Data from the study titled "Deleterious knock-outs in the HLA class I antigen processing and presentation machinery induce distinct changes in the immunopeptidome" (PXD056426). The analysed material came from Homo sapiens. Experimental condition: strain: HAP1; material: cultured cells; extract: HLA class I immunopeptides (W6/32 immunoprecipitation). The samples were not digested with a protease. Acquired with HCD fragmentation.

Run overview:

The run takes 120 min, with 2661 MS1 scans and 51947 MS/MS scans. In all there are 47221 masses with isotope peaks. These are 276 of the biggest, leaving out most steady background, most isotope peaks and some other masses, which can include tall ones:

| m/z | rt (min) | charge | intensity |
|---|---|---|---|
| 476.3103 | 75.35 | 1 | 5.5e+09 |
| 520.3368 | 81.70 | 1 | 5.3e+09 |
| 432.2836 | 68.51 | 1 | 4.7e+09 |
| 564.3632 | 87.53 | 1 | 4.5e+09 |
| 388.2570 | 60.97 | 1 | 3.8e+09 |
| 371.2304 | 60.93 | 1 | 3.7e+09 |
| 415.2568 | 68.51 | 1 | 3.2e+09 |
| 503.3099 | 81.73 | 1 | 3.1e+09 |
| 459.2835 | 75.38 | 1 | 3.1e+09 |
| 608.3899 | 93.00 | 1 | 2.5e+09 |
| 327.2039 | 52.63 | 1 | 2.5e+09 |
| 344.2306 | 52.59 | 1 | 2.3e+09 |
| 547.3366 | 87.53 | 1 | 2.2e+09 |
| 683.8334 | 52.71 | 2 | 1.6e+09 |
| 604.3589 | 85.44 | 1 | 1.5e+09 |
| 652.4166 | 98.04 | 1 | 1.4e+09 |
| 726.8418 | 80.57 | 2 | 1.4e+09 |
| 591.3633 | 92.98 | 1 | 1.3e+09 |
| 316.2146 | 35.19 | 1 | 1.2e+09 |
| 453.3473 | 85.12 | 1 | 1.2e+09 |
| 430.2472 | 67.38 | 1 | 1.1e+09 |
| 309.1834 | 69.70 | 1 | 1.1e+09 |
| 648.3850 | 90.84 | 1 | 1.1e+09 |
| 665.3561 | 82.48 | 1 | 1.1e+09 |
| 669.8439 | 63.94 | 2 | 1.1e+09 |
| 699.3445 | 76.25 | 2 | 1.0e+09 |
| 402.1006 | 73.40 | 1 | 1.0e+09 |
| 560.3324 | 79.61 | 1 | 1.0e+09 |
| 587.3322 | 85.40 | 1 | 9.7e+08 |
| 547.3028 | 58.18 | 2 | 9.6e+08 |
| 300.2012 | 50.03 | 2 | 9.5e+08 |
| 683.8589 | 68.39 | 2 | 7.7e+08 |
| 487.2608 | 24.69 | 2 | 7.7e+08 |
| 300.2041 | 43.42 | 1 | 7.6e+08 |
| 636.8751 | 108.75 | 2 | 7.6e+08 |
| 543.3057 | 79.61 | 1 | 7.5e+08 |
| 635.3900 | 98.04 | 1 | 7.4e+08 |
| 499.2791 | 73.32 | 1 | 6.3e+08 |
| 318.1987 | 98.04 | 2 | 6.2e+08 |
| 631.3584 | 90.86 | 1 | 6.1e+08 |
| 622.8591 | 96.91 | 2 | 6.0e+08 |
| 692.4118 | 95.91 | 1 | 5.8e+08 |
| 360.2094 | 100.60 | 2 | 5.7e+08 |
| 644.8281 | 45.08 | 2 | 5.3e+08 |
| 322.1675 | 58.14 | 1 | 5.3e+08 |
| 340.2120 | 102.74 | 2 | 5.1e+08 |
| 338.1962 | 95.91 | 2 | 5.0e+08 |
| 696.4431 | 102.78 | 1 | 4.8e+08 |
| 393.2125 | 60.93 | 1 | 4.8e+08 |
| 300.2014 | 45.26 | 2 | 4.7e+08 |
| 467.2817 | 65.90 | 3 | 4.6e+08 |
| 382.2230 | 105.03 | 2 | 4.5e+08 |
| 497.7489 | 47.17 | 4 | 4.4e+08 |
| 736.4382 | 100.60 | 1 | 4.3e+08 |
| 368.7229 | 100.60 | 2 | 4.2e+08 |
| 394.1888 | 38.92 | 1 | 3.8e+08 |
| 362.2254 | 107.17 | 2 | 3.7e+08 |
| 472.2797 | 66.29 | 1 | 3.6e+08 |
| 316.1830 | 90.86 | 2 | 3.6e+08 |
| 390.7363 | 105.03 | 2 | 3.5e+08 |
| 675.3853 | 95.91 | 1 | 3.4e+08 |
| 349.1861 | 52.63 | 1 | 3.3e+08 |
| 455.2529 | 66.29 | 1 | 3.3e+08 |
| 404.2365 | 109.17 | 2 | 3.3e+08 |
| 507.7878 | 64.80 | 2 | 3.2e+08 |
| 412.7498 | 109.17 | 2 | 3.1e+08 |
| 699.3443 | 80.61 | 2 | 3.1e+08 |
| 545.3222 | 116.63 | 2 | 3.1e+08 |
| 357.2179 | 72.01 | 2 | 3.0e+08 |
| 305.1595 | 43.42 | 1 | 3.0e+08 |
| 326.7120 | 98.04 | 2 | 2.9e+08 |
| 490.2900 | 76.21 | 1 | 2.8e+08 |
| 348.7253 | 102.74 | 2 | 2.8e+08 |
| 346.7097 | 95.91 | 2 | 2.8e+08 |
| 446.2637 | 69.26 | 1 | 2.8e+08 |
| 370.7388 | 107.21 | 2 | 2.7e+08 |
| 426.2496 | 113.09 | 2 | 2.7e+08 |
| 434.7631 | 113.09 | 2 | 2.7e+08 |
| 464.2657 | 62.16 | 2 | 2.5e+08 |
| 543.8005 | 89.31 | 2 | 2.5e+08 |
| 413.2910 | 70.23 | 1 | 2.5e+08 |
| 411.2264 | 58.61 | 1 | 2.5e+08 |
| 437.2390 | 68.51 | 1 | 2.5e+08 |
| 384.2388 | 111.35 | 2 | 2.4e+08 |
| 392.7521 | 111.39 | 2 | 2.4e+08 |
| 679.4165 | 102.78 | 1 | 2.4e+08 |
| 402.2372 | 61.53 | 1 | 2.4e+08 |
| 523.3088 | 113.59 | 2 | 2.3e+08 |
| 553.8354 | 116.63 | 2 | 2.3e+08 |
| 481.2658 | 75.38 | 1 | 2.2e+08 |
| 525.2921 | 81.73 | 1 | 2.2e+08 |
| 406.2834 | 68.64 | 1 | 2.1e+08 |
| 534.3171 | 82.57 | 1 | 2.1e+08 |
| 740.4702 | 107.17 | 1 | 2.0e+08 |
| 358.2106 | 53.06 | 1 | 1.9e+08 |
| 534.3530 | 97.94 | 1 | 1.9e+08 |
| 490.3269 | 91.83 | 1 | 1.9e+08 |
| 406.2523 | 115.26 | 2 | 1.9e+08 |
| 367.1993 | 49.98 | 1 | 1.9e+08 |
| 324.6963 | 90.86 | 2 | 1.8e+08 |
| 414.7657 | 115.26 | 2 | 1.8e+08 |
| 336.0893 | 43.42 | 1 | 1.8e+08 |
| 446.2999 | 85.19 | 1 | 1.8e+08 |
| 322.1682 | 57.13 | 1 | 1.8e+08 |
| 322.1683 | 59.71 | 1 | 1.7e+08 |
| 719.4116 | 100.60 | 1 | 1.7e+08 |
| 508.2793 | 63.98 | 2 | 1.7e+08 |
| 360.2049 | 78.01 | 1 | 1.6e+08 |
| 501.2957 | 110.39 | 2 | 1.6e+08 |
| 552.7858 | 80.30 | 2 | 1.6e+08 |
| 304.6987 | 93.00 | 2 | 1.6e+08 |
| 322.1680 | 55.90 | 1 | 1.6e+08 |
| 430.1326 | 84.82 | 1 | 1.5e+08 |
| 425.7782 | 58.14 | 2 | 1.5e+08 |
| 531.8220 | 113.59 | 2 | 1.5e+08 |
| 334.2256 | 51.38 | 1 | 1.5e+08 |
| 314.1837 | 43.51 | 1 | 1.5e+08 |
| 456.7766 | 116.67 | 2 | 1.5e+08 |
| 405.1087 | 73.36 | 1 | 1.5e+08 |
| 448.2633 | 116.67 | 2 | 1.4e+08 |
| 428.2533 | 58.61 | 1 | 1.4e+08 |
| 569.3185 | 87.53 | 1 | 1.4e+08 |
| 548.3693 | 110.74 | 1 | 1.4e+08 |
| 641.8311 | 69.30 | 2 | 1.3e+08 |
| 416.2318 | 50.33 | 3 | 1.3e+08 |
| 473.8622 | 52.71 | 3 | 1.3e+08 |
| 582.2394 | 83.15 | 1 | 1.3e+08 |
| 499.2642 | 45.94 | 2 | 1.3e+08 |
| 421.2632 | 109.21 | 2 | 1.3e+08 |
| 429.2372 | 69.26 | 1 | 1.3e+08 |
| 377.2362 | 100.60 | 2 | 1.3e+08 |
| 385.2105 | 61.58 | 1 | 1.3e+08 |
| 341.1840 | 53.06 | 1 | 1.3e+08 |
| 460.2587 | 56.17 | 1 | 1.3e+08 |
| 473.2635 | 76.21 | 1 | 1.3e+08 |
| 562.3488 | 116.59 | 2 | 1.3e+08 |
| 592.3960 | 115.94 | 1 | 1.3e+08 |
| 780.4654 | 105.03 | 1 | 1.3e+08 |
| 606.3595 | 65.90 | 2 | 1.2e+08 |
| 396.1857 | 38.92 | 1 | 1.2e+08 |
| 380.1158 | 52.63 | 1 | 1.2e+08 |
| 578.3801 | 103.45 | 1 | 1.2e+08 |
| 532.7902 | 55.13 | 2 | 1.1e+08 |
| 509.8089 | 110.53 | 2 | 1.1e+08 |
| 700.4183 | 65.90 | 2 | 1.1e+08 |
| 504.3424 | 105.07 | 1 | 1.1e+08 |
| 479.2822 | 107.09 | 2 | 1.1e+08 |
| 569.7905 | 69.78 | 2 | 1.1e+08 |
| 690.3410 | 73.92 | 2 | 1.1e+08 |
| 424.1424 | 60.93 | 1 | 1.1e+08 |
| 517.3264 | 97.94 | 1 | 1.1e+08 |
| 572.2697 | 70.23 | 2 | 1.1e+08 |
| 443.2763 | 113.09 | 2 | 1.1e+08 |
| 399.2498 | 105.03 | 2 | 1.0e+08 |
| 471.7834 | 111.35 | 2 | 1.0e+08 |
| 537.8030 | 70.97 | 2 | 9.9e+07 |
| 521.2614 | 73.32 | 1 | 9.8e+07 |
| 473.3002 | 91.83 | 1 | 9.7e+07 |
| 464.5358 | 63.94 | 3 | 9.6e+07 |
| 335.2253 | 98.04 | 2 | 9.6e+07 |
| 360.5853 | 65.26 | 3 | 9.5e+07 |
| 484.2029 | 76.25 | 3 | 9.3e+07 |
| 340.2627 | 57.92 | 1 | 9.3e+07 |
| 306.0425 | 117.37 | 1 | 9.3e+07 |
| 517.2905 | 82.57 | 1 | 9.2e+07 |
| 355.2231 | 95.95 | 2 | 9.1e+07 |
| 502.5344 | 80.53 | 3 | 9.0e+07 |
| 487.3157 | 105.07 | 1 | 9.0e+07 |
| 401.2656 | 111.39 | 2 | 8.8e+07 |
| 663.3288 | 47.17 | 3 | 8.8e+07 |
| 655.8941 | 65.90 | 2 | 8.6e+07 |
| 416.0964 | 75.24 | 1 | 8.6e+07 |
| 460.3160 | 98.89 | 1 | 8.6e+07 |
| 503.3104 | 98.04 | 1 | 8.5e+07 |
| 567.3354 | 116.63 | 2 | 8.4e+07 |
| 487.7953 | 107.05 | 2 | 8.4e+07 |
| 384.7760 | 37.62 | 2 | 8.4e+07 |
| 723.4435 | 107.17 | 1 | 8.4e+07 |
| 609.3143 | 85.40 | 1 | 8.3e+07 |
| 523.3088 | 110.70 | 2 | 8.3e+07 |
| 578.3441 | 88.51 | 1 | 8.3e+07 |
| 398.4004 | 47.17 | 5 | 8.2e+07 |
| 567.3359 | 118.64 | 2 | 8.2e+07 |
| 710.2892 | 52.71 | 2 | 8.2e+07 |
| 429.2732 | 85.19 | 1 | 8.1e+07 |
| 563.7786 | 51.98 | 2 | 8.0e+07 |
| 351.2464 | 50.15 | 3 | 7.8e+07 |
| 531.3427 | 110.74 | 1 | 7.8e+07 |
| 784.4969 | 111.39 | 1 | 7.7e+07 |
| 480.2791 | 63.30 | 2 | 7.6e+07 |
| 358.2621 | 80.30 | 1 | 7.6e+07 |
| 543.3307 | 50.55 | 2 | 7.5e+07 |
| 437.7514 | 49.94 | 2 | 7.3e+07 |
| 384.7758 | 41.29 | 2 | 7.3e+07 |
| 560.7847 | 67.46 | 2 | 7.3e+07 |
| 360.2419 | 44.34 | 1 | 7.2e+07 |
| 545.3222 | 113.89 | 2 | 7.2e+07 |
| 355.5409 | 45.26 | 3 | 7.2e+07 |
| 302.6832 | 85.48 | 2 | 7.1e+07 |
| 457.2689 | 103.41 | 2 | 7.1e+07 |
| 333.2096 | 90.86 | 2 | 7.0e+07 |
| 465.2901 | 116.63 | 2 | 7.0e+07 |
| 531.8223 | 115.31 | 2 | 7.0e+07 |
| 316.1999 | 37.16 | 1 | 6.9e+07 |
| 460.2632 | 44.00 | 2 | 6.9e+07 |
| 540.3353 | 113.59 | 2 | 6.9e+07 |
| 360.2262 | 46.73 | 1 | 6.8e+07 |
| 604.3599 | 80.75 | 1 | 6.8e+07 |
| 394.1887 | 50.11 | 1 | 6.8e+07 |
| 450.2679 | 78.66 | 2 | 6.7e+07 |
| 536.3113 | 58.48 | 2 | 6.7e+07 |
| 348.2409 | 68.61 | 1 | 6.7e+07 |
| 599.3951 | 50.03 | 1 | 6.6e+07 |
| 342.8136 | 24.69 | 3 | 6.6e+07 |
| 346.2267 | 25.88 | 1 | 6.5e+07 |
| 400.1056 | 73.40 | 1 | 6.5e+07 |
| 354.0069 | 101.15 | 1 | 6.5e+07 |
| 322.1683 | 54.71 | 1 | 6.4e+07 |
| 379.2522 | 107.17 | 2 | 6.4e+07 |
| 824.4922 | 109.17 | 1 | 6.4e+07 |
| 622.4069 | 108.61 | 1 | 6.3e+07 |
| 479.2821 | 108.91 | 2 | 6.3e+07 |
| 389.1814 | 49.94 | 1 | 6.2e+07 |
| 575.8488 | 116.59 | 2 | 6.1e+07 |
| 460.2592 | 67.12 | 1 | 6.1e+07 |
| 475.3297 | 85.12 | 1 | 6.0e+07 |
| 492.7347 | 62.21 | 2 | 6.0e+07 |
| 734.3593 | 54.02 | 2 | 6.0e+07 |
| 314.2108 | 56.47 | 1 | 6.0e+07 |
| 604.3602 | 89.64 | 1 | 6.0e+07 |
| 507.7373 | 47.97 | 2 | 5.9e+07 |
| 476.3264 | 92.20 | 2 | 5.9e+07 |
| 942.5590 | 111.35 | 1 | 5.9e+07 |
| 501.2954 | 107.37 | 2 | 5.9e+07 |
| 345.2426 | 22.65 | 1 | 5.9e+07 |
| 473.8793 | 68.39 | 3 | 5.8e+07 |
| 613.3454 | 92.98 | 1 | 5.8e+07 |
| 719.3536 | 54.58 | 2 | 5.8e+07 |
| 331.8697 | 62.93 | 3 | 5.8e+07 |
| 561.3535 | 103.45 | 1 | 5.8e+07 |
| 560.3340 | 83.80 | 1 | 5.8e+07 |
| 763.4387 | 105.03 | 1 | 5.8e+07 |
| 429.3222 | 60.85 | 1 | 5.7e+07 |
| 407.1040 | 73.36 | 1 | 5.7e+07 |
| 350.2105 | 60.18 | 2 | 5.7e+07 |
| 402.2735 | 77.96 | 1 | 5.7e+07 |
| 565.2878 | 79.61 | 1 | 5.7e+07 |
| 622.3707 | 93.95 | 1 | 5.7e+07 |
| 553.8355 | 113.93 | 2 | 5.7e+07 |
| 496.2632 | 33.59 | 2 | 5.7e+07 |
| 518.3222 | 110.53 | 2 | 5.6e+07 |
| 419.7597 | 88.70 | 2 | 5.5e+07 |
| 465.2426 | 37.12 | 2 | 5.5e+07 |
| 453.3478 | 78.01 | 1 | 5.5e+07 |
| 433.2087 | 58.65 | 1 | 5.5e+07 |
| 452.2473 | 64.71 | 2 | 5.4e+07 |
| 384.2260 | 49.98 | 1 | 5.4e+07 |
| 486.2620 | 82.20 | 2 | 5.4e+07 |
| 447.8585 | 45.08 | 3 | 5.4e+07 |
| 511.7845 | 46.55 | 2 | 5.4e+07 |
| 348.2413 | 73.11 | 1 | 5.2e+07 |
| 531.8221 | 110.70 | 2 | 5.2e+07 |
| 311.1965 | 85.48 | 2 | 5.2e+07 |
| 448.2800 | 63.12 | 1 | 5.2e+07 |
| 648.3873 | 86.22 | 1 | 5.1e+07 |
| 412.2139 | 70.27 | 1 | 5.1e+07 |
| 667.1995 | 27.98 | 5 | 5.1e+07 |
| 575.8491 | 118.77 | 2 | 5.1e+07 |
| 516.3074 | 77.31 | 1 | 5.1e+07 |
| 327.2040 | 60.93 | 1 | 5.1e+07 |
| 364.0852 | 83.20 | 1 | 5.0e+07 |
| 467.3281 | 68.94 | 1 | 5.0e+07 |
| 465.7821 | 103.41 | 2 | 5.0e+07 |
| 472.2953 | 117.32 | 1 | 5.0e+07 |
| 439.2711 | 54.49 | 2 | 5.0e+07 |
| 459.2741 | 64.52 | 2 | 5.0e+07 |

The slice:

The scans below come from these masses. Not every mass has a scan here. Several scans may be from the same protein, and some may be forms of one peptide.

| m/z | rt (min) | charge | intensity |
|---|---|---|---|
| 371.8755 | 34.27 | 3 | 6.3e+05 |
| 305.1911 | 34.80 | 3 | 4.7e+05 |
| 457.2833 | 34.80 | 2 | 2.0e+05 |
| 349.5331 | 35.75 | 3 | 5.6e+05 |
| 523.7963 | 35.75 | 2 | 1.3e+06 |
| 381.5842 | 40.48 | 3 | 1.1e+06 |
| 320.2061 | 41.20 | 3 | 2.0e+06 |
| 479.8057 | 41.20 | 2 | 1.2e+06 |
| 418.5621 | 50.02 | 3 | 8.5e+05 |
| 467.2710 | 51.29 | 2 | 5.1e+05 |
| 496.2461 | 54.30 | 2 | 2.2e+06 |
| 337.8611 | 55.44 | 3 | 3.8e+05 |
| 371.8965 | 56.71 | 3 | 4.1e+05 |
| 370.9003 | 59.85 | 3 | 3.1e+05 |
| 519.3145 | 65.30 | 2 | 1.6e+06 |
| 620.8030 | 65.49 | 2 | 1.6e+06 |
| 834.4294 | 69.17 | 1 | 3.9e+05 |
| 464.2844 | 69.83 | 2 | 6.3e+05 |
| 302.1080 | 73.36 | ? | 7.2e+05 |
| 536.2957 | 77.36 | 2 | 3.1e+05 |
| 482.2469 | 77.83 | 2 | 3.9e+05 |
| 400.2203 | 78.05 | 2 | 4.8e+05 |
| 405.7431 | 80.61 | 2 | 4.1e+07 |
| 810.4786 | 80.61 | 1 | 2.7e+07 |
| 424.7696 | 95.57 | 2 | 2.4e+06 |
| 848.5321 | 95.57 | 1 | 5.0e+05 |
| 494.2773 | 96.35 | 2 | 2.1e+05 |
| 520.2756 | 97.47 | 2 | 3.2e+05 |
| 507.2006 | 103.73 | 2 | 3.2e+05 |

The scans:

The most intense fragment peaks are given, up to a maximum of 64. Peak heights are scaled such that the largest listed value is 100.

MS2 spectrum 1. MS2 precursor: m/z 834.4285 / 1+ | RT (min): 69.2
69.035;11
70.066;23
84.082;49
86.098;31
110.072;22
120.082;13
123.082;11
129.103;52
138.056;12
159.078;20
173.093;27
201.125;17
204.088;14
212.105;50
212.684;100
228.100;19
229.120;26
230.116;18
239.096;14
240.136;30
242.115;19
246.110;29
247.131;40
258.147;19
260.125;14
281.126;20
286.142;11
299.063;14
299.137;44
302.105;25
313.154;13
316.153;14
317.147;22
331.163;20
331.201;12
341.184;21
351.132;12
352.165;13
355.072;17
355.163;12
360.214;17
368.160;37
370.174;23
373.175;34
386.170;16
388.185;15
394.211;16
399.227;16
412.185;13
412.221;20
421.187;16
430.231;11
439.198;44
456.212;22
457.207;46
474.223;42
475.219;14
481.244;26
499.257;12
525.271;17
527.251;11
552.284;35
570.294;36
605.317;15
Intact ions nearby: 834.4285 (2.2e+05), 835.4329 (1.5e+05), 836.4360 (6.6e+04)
Suggested sequence: ASATGSLDL
Probability: 99%
Peak assignments: 247.131 -> y2 | 360.214 -> y3 | 605.317 -> y6 | 159.078 -> b2 | 230.116 -> b3 | 331.163 -> b4 | 388.185 -> b5 | 475.219 -> b6 | 229.120 -> y2-H2O | 313.154 -> b4-H2O | 370.174 -> b5-H2O | 457.207 -> b6-H2O | 570.294 -> b7-H2O | 228.100 -> int TGS-H2O | 240.136 -> int GSL-H2O | 242.115 -> int SAT-H2O | 246.110 -> int TGS | 258.147 -> int GSL | 260.125 -> int SAT | 316.153 -> int SLD | 317.147 -> int SATG | 373.175 -> int GSLD | 86.098 -> imm. L/I

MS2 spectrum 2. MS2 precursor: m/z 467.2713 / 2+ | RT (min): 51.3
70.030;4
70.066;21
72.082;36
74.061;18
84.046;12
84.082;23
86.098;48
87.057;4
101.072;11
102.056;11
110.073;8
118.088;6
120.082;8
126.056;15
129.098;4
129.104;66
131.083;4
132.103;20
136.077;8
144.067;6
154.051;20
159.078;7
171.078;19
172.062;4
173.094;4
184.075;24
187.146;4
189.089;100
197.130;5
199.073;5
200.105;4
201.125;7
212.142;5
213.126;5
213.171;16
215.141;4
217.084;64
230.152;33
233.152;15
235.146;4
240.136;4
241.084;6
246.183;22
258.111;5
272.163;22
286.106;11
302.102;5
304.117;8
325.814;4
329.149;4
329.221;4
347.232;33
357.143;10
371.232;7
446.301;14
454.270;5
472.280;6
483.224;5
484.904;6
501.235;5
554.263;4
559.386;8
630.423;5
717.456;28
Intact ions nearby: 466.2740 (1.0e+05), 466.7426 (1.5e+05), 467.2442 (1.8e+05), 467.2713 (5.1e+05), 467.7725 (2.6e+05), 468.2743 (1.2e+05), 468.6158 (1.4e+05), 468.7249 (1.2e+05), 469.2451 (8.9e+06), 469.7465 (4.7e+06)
Suggested sequence: SESALVTKV
Probability: 99%
Peak assignments: 118.088 -> y1 | 246.183 -> y2 | 347.232 -> y3 | 446.301 -> y4 | 559.386 -> y5 | 630.423 -> y6 | 717.456 -> y7 | 217.084 -> b2 | 304.117 -> b3 | 329.221 -> y3-H2O | 215.141 -> y4-NH3²⁺ | 199.073 -> b2-H2O | 286.106 -> b3-H2O | 357.143 -> b4-H2O | 189.089 -> a2 | 131.083 -> int SA-CO | 159.078 -> int SA | 201.125 -> int VT | 212.142 -> int TK-H2O | 230.152 -> int TK | 272.163 -> int SAL | 371.232 -> int SALV | 72.082 -> imm. V | 74.061 -> imm. T | 84.046 -> imm. E-H2O | 84.082 -> imm. K-NH3 | 86.098 -> imm. L/I | 102.056 -> imm. E

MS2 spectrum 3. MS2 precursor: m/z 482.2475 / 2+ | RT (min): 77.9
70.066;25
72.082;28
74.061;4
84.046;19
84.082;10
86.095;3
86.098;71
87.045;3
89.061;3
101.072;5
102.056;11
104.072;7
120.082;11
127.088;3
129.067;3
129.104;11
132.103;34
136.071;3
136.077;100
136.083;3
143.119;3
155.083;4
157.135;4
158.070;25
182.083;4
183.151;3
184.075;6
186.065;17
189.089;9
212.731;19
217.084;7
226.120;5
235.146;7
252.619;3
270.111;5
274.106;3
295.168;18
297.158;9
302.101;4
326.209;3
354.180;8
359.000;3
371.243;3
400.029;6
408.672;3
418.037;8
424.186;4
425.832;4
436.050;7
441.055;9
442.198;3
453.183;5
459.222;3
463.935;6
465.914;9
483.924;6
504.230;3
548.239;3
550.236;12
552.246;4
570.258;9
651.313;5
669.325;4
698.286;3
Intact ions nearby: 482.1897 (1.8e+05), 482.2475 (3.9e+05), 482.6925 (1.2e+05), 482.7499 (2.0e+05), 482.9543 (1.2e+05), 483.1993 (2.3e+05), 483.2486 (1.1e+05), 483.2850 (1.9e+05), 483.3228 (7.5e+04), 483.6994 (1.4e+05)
Suggested sequence: SEGPAQVYL
Probability: 99%
Peak assignments: 132.103 -> y1 | 295.168 -> y2 | 217.084 -> b2 | 274.106 -> b3 | 442.198 -> b5 | 570.258 -> b6 | 669.325 -> b7 | 424.186 -> b5-H2O | 552.246 -> b6-H2O | 651.313 -> b7-H2O | 189.089 -> a2 | 127.088 -> int GP-CO | 155.083 -> int GP | 226.120 -> int GPA | 297.158 -> int PAQ | 354.180 -> int GPAQ | 70.066 -> imm. P | 72.082 -> imm. V | 84.046 -> imm. E-H2O | 86.098 -> imm. L/I | 101.072 -> imm. Q | 102.056 -> imm. E | 136.077 -> imm. Y

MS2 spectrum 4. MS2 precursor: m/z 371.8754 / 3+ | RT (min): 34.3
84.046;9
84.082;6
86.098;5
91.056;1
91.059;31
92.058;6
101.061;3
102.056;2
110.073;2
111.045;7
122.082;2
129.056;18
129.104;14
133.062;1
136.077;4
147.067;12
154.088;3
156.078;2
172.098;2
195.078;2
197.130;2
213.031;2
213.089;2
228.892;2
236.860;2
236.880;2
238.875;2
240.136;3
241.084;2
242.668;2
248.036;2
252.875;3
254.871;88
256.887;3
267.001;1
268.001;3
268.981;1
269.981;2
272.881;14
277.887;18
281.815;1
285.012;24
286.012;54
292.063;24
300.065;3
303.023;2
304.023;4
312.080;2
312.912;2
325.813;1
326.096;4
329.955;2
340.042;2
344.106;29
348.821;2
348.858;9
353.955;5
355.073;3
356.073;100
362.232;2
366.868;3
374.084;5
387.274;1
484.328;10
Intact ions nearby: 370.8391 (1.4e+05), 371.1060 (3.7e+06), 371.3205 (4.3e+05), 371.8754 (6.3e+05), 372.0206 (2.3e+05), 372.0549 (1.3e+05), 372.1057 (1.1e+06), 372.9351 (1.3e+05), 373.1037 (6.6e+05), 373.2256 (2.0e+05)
Suggested sequence: EEDQKPVRL
Probability: 55%
Peak assignments: 387.274 -> y3 | 484.328 -> y4 | 242.668 -> y4²⁺ | 362.232 -> y6-NH3²⁺ | 241.084 -> b2-H2O | 102.056 -> a1 | 84.046 -> imm. E-H2O | 84.082 -> imm. K-NH3 | 86.098 -> imm. L/I

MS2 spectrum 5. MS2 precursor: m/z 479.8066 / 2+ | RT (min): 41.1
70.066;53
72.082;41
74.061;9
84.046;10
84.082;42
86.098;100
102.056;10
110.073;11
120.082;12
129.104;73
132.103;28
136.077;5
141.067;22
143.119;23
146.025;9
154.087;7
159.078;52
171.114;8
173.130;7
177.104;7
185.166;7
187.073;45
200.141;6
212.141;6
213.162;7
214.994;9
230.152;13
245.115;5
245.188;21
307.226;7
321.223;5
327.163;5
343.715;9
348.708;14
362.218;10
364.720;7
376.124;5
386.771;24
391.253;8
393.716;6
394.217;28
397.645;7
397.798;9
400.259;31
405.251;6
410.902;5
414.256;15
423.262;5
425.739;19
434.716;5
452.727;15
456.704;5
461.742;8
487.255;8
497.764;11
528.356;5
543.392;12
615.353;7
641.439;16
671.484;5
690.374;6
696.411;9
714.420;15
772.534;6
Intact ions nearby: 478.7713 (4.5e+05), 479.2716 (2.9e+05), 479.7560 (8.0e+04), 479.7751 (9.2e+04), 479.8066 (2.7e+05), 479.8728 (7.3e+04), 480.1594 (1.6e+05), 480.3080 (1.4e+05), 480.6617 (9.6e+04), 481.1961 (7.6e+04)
Suggested sequence: GETKAKVLL
Probability: 99%
Peak assignments: 132.103 -> y1 | 245.188 -> y2 | 543.392 -> y5 | 671.484 -> y6 | 772.534 -> y7 | 386.771 -> y7²⁺ | 187.073 -> b2 | 487.255 -> b5 | 615.353 -> b6 | 714.420 -> b7 | 414.256 -> b8²⁺ | 696.411 -> b7-H2O | 348.708 -> b7-H2O²⁺ | 405.251 -> b8-H2O²⁺ | 159.078 -> a2 | 185.166 -> int VL-CO | 200.141 -> int KA | 212.141 -> int TK-H2O | 213.162 -> int VL | 230.152 -> int TK | 72.082 -> imm. V | 74.061 -> imm. T | 84.046 -> imm. E-H2O | 84.082 -> imm. K-NH3 | 86.098 -> imm. L/I | 102.056 -> imm. E

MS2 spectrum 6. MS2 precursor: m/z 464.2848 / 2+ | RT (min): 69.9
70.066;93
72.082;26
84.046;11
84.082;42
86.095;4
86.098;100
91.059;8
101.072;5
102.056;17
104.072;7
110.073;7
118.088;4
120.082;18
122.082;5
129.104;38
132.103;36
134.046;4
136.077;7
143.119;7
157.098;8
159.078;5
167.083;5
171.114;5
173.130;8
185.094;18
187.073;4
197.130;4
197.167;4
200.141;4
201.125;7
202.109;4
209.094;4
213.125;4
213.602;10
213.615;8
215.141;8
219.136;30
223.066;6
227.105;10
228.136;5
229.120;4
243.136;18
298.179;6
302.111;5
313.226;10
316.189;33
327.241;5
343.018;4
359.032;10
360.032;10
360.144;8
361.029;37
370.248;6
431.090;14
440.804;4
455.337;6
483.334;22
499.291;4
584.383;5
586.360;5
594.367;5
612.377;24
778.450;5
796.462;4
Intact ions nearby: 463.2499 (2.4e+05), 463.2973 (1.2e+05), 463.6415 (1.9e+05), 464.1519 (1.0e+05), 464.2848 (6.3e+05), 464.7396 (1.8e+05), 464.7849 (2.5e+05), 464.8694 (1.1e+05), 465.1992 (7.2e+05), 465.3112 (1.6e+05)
Suggested sequence: KAIGIEPSL
Probability: 99%
Peak assignments: 132.103 -> y1 | 219.136 -> y2 | 316.189 -> y3 | 200.141 -> b2 | 313.226 -> b3 | 370.248 -> b4 | 483.334 -> b5 | 612.377 -> b6 | 796.462 -> b8 | 201.125 -> y2-H2O | 298.179 -> y3-H2O | 594.367 -> b6-H2O | 778.450 -> b8-H2O | 455.337 -> a5 | 584.383 -> a6 | 143.119 -> int IG-CO | 157.098 -> int PS-CO | 167.083 -> int PS-H2O | 171.114 -> int IG | 185.094 -> int PS | 209.094 -> int EP-H2O | 215.141 -> int IE-CO | 227.105 -> int EP | 243.136 -> int IE | 70.066 -> imm. P | 84.046 -> imm. E-H2O | 84.082 -> imm. K-NH3 | 86.098 -> imm. L/I | 102.056 -> imm. E

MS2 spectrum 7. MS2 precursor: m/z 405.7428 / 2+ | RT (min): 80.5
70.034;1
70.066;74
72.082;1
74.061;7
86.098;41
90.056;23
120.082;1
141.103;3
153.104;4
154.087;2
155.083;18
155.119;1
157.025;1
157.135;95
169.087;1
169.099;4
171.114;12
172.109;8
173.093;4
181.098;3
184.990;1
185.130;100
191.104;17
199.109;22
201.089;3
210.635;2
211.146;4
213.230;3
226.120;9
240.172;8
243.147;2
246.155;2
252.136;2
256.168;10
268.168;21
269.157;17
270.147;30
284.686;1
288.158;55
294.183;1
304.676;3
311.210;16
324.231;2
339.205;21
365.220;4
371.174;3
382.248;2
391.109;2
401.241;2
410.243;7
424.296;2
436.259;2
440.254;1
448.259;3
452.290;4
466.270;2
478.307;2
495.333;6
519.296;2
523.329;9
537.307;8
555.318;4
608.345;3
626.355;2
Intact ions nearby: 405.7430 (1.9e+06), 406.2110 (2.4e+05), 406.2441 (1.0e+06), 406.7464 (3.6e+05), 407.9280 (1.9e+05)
Suggested sequence: ALAPGLPTA
Probability: 99%
Peak assignments: 90.056 -> y1 | 191.104 -> y2 | 288.158 -> y3 | 401.241 -> y4 | 555.318 -> y6 | 626.355 -> y7 | 185.130 -> b2 | 256.168 -> b3 | 410.243 -> b5 | 523.329 -> b6 | 173.093 -> y2-H2O | 270.147 -> y3-H2O | 440.254 -> y5-H2O | 537.307 -> y6-H2O | 608.345 -> y7-H2O | 157.135 -> a2 | 382.248 -> a5 | 495.333 -> a6 | 141.103 -> int AP-CO | 155.083 -> int PG | 169.099 -> int AP | 171.114 -> int GL | 181.098 -> int PT-H2O | 199.109 -> int PT | 211.146 -> int LP | 226.120 -> int APG | 268.168 -> int PGL | 339.205 -> int LAPG | 365.220 -> int PGLP | 466.270 -> int PGLPT | 70.066 -> imm. P | 74.061 -> imm. T | 86.098 -> imm. L/I

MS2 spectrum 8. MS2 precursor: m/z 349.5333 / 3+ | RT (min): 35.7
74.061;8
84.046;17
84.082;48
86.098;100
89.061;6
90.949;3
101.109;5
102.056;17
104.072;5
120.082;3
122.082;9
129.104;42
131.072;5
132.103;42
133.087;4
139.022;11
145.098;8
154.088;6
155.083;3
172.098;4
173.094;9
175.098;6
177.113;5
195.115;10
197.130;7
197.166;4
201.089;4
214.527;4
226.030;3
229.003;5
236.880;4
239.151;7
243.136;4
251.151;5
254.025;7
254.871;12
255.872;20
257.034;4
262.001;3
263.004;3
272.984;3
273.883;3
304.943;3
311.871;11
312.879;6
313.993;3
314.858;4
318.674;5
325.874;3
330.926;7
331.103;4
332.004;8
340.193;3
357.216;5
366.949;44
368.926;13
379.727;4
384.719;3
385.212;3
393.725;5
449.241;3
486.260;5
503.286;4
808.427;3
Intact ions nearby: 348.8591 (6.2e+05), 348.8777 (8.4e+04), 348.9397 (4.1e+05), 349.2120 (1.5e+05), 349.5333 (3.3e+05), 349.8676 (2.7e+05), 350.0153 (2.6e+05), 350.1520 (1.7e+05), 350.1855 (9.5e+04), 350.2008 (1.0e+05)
Suggested sequence: KIDEKTAEL
Probability: 99%
Peak assignments: 132.103 -> y1 | 357.216 -> b3 | 486.260 -> b4 | 393.725 -> b7²⁺ | 243.136 -> y2-H2O | 340.193 -> b3-NH3 | 384.719 -> b7-H2O²⁺ | 385.212 -> b7-NH3²⁺ | 449.241 -> b8-H2O²⁺ | 101.109 -> a1 | 74.061 -> imm. T | 84.046 -> imm. E-H2O | 84.082 -> imm. K-NH3 | 86.098 -> imm. L/I | 102.056 -> imm. E

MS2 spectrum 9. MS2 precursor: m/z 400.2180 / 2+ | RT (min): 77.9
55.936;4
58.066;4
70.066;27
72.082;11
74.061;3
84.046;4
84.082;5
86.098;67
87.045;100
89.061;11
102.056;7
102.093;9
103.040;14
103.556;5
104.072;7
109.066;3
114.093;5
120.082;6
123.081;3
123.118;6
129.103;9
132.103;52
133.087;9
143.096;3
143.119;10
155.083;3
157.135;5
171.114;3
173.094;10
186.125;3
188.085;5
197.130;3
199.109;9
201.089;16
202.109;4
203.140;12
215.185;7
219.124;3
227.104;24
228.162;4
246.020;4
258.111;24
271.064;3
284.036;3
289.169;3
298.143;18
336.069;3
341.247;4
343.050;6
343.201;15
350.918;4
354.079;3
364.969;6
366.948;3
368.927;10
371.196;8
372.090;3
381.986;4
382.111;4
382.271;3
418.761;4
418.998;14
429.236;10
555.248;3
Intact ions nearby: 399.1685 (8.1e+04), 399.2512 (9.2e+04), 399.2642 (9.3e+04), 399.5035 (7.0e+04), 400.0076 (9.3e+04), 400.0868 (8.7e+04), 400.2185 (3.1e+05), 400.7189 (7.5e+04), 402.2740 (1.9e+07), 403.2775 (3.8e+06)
Suggested sequence: AEGIPEAL
Probability: 98%
Peak assignments: 132.103 -> y1 | 203.140 -> y2 | 429.236 -> y4 | 201.089 -> b2 | 258.111 -> b3 | 371.196 -> b4 | 114.093 -> y1-H2O | 173.094 -> a2 | 343.201 -> a4 | 298.143 -> int PEA | 70.066 -> imm. P | 84.046 -> imm. E-H2O | 86.098 -> imm. L/I | 102.056 -> imm. E

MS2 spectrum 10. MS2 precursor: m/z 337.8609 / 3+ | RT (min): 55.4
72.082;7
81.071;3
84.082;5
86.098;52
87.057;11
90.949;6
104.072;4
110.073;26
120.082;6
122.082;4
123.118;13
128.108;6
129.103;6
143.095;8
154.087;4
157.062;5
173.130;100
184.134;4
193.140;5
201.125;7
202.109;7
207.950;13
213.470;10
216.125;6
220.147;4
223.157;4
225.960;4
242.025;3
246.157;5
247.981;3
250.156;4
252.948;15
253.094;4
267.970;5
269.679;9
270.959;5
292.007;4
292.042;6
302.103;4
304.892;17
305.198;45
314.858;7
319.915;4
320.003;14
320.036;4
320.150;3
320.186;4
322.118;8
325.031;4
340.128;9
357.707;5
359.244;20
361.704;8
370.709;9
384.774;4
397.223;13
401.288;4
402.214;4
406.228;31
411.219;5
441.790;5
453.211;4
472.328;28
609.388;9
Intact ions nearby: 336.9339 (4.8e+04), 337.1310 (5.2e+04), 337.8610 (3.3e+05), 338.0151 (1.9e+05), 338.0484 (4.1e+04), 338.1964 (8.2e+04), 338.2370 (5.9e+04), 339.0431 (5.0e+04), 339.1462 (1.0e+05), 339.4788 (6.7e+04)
Suggested sequence: SLSDHLLRA
Probability: 99%
Peak assignments: 246.157 -> y2 | 359.244 -> y3 | 472.328 -> y4 | 609.388 -> y5 | 305.198 -> y5²⁺ | 406.228 -> y7²⁺ | 201.125 -> b2 | 397.223 -> y7-H2O²⁺ | 173.130 -> a2 | 253.094 -> int DH | 322.118 -> int SDH-H2O | 340.128 -> int SDH | 453.211 -> int LSDH | 86.098 -> imm. L/I | 110.073 -> imm. H

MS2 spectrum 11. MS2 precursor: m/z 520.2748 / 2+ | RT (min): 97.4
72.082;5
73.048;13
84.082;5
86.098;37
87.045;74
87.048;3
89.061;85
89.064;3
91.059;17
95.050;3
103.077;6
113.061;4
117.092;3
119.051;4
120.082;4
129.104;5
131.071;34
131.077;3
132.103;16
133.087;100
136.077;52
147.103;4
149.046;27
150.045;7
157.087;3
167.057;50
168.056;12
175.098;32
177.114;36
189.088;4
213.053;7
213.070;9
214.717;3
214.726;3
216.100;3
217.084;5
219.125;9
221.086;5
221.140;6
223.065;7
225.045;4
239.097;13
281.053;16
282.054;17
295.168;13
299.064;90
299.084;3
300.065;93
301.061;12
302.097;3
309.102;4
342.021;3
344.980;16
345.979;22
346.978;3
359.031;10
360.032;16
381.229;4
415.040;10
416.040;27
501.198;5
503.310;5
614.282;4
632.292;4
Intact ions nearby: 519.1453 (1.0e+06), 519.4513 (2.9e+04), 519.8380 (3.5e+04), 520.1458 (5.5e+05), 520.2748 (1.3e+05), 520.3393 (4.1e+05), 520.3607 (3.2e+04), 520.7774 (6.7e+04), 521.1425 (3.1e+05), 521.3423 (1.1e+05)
Suggested sequence: SESSQLLYL
Probability: 90%
Peak assignments: 132.103 -> y1 | 295.168 -> y2 | 217.084 -> b2 | 632.292 -> b6 | 501.198 -> b5-H2O | 614.282 -> b6-H2O | 189.088 -> a2 | 86.098 -> imm. L/I | 136.077 -> imm. Y

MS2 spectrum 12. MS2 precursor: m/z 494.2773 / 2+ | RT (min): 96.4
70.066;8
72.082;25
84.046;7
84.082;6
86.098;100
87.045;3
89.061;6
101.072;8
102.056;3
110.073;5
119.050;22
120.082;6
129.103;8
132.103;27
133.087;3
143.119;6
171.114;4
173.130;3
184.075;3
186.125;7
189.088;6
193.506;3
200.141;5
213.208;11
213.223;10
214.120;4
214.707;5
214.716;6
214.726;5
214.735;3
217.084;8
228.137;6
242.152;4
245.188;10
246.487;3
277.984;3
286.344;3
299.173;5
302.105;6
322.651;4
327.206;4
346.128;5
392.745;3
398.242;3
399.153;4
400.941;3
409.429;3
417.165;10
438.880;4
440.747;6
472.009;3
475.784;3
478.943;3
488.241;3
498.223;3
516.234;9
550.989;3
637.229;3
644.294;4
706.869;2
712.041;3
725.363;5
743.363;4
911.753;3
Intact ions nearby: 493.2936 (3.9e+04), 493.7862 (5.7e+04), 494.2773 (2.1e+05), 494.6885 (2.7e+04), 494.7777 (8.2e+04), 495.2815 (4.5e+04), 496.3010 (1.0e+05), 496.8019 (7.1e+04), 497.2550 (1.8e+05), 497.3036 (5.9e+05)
Suggested sequence: SEEAVQVLL
Probability: 50%
Runners-up: SEEAVQVLI (confidence 50%)
Mass alone cannot separate the I and L versions.
Peak assignments (top candidate): 132.103 -> y1 | 245.188 -> y2 | 217.084 -> b2 | 346.128 -> b3 | 417.165 -> b4 | 516.234 -> b5 | 644.294 -> b6 | 743.363 -> b7 | 399.153 -> b4-H2O | 498.223 -> b5-H2O | 189.088 -> a2 | 488.241 -> a5 | 143.119 -> int AV-CO | 171.114 -> int AV | 200.141 -> int VQ-CO | 228.137 -> int VQ | 299.173 -> int AVQ | 327.206 -> int VQV | 398.242 -> int AVQV | 72.082 -> imm. V | 84.046 -> imm. E-H2O | 86.098 -> imm. L/I | 101.072 -> imm. Q | 102.056 -> imm. E

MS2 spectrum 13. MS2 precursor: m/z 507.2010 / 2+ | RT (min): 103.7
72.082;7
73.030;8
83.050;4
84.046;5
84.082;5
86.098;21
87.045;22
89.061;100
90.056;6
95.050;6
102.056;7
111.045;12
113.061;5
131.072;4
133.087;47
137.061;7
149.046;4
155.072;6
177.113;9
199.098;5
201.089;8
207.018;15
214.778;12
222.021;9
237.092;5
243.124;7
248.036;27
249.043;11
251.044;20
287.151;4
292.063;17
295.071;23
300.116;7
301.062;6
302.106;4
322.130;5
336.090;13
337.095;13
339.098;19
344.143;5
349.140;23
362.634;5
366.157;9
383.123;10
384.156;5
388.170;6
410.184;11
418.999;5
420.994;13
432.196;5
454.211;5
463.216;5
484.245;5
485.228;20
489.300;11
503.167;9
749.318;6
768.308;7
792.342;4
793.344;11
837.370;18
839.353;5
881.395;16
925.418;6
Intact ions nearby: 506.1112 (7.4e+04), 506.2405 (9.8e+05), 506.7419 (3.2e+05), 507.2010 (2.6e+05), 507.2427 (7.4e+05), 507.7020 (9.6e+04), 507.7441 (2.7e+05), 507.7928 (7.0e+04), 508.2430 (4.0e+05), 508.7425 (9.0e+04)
Suggested sequence: not identified

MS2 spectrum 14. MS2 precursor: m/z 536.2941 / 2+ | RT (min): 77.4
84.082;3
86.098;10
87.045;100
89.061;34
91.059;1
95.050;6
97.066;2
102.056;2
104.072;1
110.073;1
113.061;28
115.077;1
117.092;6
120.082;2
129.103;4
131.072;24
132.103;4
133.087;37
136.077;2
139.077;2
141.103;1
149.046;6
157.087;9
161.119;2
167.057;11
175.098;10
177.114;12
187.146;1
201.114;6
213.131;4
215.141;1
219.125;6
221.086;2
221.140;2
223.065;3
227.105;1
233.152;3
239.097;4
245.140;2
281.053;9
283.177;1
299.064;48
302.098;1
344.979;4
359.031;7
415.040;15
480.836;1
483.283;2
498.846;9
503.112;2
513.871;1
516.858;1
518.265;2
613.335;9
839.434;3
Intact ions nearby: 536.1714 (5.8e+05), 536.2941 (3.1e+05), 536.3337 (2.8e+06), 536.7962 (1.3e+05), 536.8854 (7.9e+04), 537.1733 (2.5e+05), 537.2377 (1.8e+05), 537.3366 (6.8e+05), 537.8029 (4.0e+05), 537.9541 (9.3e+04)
Suggested sequence: RLDIDPETI
Probability: 45%
Runners-up: GKEALNPETI (confidence 45%)
More than one peptide fits the precursor and some of the fragments.
Peak assignments (top candidate): 132.103 -> y1 | 233.152 -> y2 | 613.335 -> b5 | 839.434 -> b7 | 215.141 -> y2-H2O | 86.098 -> imm. L/I | 102.056 -> imm. E

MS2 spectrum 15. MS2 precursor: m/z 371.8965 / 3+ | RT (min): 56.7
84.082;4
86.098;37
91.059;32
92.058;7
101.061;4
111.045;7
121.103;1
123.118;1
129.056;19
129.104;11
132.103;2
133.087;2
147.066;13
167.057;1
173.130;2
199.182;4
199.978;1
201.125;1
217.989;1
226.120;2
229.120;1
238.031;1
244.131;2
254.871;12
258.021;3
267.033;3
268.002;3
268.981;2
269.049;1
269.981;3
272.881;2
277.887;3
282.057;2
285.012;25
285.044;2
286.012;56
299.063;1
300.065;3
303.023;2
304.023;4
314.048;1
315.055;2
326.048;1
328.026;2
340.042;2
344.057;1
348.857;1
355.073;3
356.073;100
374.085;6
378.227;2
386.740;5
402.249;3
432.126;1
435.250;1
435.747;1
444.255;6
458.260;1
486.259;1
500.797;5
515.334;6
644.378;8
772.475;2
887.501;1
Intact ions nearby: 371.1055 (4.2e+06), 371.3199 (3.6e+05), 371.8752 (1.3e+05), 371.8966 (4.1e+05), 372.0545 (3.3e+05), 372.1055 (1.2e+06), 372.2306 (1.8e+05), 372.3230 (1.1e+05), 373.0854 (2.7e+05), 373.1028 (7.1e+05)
Suggested sequence: ILDKEINRL
Probability: 99%
Peak assignments: 132.103 -> y1 | 402.249 -> y3 | 515.334 -> y4 | 644.378 -> y5 | 772.475 -> y6 | 386.740 -> y6²⁺ | 887.501 -> y7 | 444.255 -> y7²⁺ | 500.797 -> y8²⁺ | 378.227 -> y6-NH3²⁺ | 435.250 -> y7-H2O²⁺ | 199.182 -> a2 | 84.082 -> imm. K-NH3 | 86.098 -> imm. L/I | 435.747 -> y7-H2O²⁺+i

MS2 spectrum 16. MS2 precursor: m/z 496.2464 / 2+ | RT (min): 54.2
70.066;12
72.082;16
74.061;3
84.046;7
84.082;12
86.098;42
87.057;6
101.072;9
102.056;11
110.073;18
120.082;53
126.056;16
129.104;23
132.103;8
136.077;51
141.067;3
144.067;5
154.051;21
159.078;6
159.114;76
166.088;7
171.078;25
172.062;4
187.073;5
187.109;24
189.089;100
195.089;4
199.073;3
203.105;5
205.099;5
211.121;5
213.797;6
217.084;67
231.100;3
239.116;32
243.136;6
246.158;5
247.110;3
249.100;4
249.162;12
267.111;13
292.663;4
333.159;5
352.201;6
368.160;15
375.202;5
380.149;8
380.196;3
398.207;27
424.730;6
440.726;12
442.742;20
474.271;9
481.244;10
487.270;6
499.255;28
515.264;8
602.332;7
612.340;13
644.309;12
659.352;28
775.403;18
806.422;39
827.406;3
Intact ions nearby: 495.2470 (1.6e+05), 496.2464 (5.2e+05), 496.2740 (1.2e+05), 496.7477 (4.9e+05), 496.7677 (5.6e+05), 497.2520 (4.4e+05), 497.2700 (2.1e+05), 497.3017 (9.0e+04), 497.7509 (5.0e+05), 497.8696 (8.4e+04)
Suggested sequence: SEYITHEI
Probability: 80%
Runners-up: SEYLTHEL (confidence 15%)
Mass alone cannot separate the I and L versions.
Peak assignments (top candidate): 132.103 -> y1 | 398.207 -> y3 | 499.255 -> y4 | 612.340 -> y5 | 775.403 -> y6 | 217.084 -> b2 | 380.149 -> b3 | 243.136 -> y2-H2O | 380.196 -> y3-H2O | 481.244 -> y4-H2O | 199.073 -> b2-H2O | 189.089 -> a2 | 352.201 -> int ITH | 368.160 -> int THE | 515.264 -> int YITH | 74.061 -> imm. T | 84.046 -> imm. E-H2O | 86.098 -> imm. L/I | 102.056 -> imm. E | 110.073 -> imm. H | 136.077 -> imm. Y

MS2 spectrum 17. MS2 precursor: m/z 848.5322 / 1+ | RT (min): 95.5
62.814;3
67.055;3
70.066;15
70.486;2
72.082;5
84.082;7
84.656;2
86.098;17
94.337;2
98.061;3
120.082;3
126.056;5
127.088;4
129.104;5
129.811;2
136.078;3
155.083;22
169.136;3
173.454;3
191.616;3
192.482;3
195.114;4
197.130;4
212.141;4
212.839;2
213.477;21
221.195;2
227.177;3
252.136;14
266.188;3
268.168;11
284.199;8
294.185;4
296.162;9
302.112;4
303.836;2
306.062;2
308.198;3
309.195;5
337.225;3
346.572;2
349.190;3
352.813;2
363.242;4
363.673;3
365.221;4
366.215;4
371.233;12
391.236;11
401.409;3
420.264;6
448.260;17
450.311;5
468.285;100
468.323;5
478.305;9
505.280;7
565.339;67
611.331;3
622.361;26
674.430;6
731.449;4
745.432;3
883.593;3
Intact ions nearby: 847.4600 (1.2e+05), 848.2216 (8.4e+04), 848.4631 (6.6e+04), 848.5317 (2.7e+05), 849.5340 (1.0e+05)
Suggested sequence: LLGPPPVGV
Probability: 99%
Peak assignments: 371.233 -> y4 | 468.285 -> y5 | 565.339 -> y6 | 622.361 -> y7 | 227.177 -> b2 | 284.199 -> b3 | 478.305 -> b5 | 674.430 -> b7 | 731.449 -> b8 | 363.242 -> b4-H2O | 450.311 -> a5 | 127.088 -> int GP-CO | 155.083 -> int GP | 169.136 -> int PV-CO | 195.114 -> int PP | 197.130 -> int PV | 252.136 -> int GPP | 268.168 -> int LGP | 294.185 -> int PPV | 349.190 -> int GPPP | 365.221 -> int LGPP | 391.236 -> int PPPV | 448.260 -> int PPPVG | 70.066 -> imm. P | 72.082 -> imm. V | 86.098 -> imm. L/I

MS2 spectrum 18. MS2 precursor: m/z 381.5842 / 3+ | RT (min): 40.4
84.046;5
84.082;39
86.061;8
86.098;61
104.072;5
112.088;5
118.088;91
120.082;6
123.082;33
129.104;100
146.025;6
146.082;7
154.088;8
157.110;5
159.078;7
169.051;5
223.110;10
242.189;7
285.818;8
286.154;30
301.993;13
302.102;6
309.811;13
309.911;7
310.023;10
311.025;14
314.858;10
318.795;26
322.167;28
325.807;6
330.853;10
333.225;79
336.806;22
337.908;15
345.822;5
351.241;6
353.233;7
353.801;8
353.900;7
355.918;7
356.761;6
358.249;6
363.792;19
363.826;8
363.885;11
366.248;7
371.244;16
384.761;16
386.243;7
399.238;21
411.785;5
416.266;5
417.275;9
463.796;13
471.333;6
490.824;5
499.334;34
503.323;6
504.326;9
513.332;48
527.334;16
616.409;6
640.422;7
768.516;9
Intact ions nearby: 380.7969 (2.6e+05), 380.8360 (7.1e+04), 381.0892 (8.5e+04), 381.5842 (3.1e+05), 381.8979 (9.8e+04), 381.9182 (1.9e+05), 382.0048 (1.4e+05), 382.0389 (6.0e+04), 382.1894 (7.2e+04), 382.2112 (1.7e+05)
Suggested sequence: KELLKEKRV
Probability: 40%
Runners-up: KIKTVVQEVV (confidence 15%)
More than one peptide fits the precursor and some of the fragments.
Peak assignments (top candidate): 118.088 -> y1 | 371.244 -> b3 | 513.332 -> b8²⁺ | 504.326 -> b8-H2O²⁺ | 386.243 -> int KEK | 84.046 -> imm. E-H2O | 84.082 -> imm. K-NH3 | 86.098 -> imm. L/I | 112.088 -> imm. R-NH3

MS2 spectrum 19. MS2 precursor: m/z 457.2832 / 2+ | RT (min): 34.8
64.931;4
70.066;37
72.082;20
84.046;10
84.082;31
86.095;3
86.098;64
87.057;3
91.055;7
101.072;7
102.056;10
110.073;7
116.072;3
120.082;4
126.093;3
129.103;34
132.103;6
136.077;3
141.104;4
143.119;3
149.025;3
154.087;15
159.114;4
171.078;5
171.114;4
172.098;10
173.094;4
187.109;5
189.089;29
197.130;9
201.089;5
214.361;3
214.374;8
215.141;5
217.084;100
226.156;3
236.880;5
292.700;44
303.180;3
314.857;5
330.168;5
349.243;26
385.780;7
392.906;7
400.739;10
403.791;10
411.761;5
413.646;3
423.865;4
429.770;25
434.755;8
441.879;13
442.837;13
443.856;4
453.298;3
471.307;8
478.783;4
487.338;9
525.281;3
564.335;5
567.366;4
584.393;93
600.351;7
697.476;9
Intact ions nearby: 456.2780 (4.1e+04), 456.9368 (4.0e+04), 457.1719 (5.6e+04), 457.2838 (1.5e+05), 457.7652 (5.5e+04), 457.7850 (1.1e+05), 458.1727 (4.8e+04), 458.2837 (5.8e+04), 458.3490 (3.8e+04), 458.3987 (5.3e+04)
Suggested sequence: SELPAKRL
Probability: 95%
Peak assignments: 132.103 -> y1 | 487.338 -> y4 | 584.393 -> y5 | 292.700 -> y5²⁺ | 697.476 -> y6 | 349.243 -> y6²⁺ | 217.084 -> b2 | 330.168 -> b3 | 567.366 -> y5-NH3 | 189.089 -> a2 | 453.298 -> int PAKR | 70.066 -> imm. P | 84.046 -> imm. E-H2O | 84.082 -> imm. K-NH3 | 86.098 -> imm. L/I | 102.056 -> imm. E

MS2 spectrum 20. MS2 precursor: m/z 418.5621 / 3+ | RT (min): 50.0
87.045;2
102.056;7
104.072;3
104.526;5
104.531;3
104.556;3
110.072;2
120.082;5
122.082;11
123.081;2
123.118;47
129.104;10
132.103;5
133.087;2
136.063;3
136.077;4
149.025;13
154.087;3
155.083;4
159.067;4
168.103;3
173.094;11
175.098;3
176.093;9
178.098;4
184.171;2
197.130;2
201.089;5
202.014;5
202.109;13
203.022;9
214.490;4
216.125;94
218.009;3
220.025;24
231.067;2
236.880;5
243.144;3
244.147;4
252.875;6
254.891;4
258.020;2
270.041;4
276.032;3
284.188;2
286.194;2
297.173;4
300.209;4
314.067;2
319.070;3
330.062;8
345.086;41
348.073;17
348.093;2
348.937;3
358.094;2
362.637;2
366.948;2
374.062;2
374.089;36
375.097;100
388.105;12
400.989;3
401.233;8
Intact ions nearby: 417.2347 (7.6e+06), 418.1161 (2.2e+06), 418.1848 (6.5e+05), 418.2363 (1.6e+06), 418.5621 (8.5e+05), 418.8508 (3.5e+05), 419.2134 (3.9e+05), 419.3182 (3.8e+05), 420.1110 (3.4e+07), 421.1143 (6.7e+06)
Suggested sequence: no reliable match

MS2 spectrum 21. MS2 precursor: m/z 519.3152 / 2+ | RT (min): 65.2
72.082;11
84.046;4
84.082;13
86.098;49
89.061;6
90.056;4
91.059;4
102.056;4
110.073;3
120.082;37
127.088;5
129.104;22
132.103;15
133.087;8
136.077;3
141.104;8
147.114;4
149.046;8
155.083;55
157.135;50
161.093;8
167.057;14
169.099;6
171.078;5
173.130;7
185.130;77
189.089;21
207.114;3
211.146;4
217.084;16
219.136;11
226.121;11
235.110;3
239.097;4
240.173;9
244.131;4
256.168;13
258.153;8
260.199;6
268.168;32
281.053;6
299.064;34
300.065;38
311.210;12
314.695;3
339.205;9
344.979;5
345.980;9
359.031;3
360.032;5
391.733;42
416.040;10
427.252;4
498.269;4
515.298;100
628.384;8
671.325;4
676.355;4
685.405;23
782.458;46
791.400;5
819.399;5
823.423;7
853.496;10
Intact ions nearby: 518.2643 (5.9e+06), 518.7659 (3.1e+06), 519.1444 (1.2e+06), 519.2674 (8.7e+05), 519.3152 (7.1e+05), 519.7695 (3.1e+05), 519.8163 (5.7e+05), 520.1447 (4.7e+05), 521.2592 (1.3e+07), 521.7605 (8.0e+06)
Compared with scan 7, this peptide measures about 227.14 Da heavier. Recurring here: scan 7's b2, b3 and y1. Shifted by that mass: scan 7's y3 to 515.298 (y5 here), y4 to 628.384 (y6 here), y6 to 782.458 (y8 here), y7 to 853.496 (y9 here).
Suggested sequence: ALAPGLPTARA
Probability: 99%
Peak assignments: 90.056 -> y1 | 515.298 -> y5 | 258.153 -> y5²⁺ | 628.384 -> y6 | 314.695 -> y6²⁺ | 685.405 -> y7 | 782.458 -> y8 | 391.733 -> y8²⁺ | 853.496 -> y9 | 427.252 -> y9²⁺ | 185.130 -> b2 | 256.168 -> b3 | 498.269 -> y5-NH3 | 157.135 -> a2 | 127.088 -> int PG-CO | 141.104 -> int AP-CO | 155.083 -> int PG | 169.099 -> int AP | 211.146 -> int LP | 226.121 -> int APG | 268.168 -> int PGL | 339.205 -> int LAPG | 86.098 -> imm. L/I

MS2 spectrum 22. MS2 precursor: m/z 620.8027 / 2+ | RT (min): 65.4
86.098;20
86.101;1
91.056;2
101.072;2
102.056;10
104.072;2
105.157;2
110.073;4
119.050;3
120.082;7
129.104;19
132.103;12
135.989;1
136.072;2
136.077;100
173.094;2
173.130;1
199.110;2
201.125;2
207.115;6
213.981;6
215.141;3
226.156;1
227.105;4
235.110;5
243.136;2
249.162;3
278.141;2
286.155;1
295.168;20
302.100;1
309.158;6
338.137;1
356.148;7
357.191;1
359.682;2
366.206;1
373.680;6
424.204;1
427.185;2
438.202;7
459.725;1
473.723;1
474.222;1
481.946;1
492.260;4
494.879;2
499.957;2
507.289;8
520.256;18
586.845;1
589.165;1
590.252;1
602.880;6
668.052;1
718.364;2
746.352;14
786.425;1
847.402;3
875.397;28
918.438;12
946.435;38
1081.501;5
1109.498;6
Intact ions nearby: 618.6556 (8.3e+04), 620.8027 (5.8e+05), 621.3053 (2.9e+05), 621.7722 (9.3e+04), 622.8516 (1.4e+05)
Suggested sequence: REAYPEEAYI
Probability: 99%
Peak assignments: 132.103 -> y1 | 295.168 -> y2 | 366.206 -> y3 | 286.155 -> b2 | 357.191 -> b3 | 520.256 -> b4 | 309.158 -> b5²⁺ | 746.352 -> b6 | 373.680 -> b6²⁺ | 875.397 -> b7 | 438.202 -> b7²⁺ | 946.435 -> b8 | 473.723 -> b8²⁺ | 1109.498 -> b9 | 492.260 -> a4 | 718.364 -> a6 | 847.402 -> a7 | 918.438 -> a8 | 1081.501 -> a9 | 199.110 -> int PE-CO | 207.115 -> int AY-CO | 227.105 -> int PE | 235.110 -> int AY | 338.137 -> int PEE-H2O | 356.148 -> int PEE | 427.185 -> int PEEA | 590.252 -> int PEEAY | 86.098 -> imm. L/I | 102.056 -> imm. E | 136.077 -> imm. Y | 474.222 -> b8²⁺+i

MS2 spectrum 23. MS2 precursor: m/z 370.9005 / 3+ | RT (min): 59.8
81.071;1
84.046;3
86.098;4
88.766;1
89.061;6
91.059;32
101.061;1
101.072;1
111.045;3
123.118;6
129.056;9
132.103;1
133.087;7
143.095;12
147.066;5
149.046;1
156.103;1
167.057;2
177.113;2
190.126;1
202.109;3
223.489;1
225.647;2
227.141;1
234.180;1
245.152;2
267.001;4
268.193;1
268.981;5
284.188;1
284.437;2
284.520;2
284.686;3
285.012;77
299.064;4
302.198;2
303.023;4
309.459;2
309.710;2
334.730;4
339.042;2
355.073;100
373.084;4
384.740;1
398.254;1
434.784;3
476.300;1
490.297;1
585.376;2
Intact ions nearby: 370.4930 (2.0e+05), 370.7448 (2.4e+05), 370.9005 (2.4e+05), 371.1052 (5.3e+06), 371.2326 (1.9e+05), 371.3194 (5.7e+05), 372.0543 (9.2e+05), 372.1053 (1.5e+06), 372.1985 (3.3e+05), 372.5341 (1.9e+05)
Suggested sequence: RLQQPRLSL
Probability: 90%
Peak assignments: 132.103 -> y1 | 585.376 -> y5 | 398.254 -> b3 | 490.297 -> b8²⁺ | 284.188 -> y5-H2O²⁺ | 284.686 -> y5-NH3²⁺ | 84.046 -> imm. Q-NH3 | 86.098 -> imm. L/I | 101.072 -> imm. Q

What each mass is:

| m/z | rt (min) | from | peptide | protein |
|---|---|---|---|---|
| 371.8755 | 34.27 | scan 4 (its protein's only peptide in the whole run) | EEDQKPVRL (uncertain) | CRAMP1, if the peptide is right (rests on one peptide) |
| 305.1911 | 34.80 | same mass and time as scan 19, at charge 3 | SELPAKRL | CIZ1 |
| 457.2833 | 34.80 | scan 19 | SELPAKRL | CIZ1 |
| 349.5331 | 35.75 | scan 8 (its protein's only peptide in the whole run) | KIDEKTAEL | NUF2 (rests on one peptide) |
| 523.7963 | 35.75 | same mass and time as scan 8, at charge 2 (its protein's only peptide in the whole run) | KIDEKTAEL | NUF2 (rests on one peptide) |
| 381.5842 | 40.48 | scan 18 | KELLKEKRV (only a guess) | PRPF40A, if the peptide is right |
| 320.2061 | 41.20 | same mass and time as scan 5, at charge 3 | GETKAKVLL | MTHFD1 |
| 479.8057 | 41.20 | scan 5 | GETKAKVLL | MTHFD1 |
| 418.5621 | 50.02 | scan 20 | unlabelled | - |
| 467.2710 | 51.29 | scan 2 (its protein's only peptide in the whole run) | SESALVTKV | SLC7A3 (rests on one peptide) |
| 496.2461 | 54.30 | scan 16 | SEYITHEI (I or L uncertain) | BUB1B (or a close relative) |
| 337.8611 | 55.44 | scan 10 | SLSDHLLRA | USP9X (or a close relative) |
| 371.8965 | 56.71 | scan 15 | ILDKEINRL | SMC6 |
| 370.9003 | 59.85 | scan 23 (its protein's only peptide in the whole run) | RLQQPRLSL | SLAIN2 (rests on one peptide) |
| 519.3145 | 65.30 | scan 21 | ALAPGLPTARA | NENF |
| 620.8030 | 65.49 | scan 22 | REAYPEEAYI | ACLY |
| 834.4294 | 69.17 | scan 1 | ASATGSLDL | ATAD2 |
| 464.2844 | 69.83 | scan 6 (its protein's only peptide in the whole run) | KAIGIEPSL | PTCD3 (rests on one peptide) |
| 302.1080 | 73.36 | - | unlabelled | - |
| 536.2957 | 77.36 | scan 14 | RLDIDPETI (only a guess) | MTHFD1, if the peptide is right |
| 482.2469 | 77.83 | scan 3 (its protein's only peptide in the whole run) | SEGPAQVYL | GRWD1 (rests on one peptide) |
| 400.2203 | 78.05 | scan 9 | AEGIPEAL | ACLY |
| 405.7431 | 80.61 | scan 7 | ALAPGLPTA | NENF |
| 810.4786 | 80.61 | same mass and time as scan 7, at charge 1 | ALAPGLPTA | NENF |
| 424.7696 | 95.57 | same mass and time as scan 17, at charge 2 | LLGPPPVGV | CIZ1 |
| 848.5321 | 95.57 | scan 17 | LLGPPPVGV | CIZ1 |
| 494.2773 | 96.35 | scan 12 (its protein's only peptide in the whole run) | SEEAVQVLL (I or L uncertain) | ANKRD28 (or a close relative) (rests on one peptide) |
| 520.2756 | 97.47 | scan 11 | SESSQLLYL | POLA1 |
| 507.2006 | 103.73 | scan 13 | unlabelled | - |

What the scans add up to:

- Scans 7 and 21: 2 peptides of Neudesin (NENF, Q9UMX5). These scans cover residues 21-31 of its 172 residues.
- Scans 9 and 22: 2 peptides of ATP-citrate synthase (ACLY, P53396). These scans cover residues 244-253 and 598-605 of its 1101 residues.
- Scans 17 and 19: 2 peptides of Cip1-interacting zinc finger protein (CIZ1, Q9ULV3). These scans cover residues 159-167 and 255-262 of its 898 residues.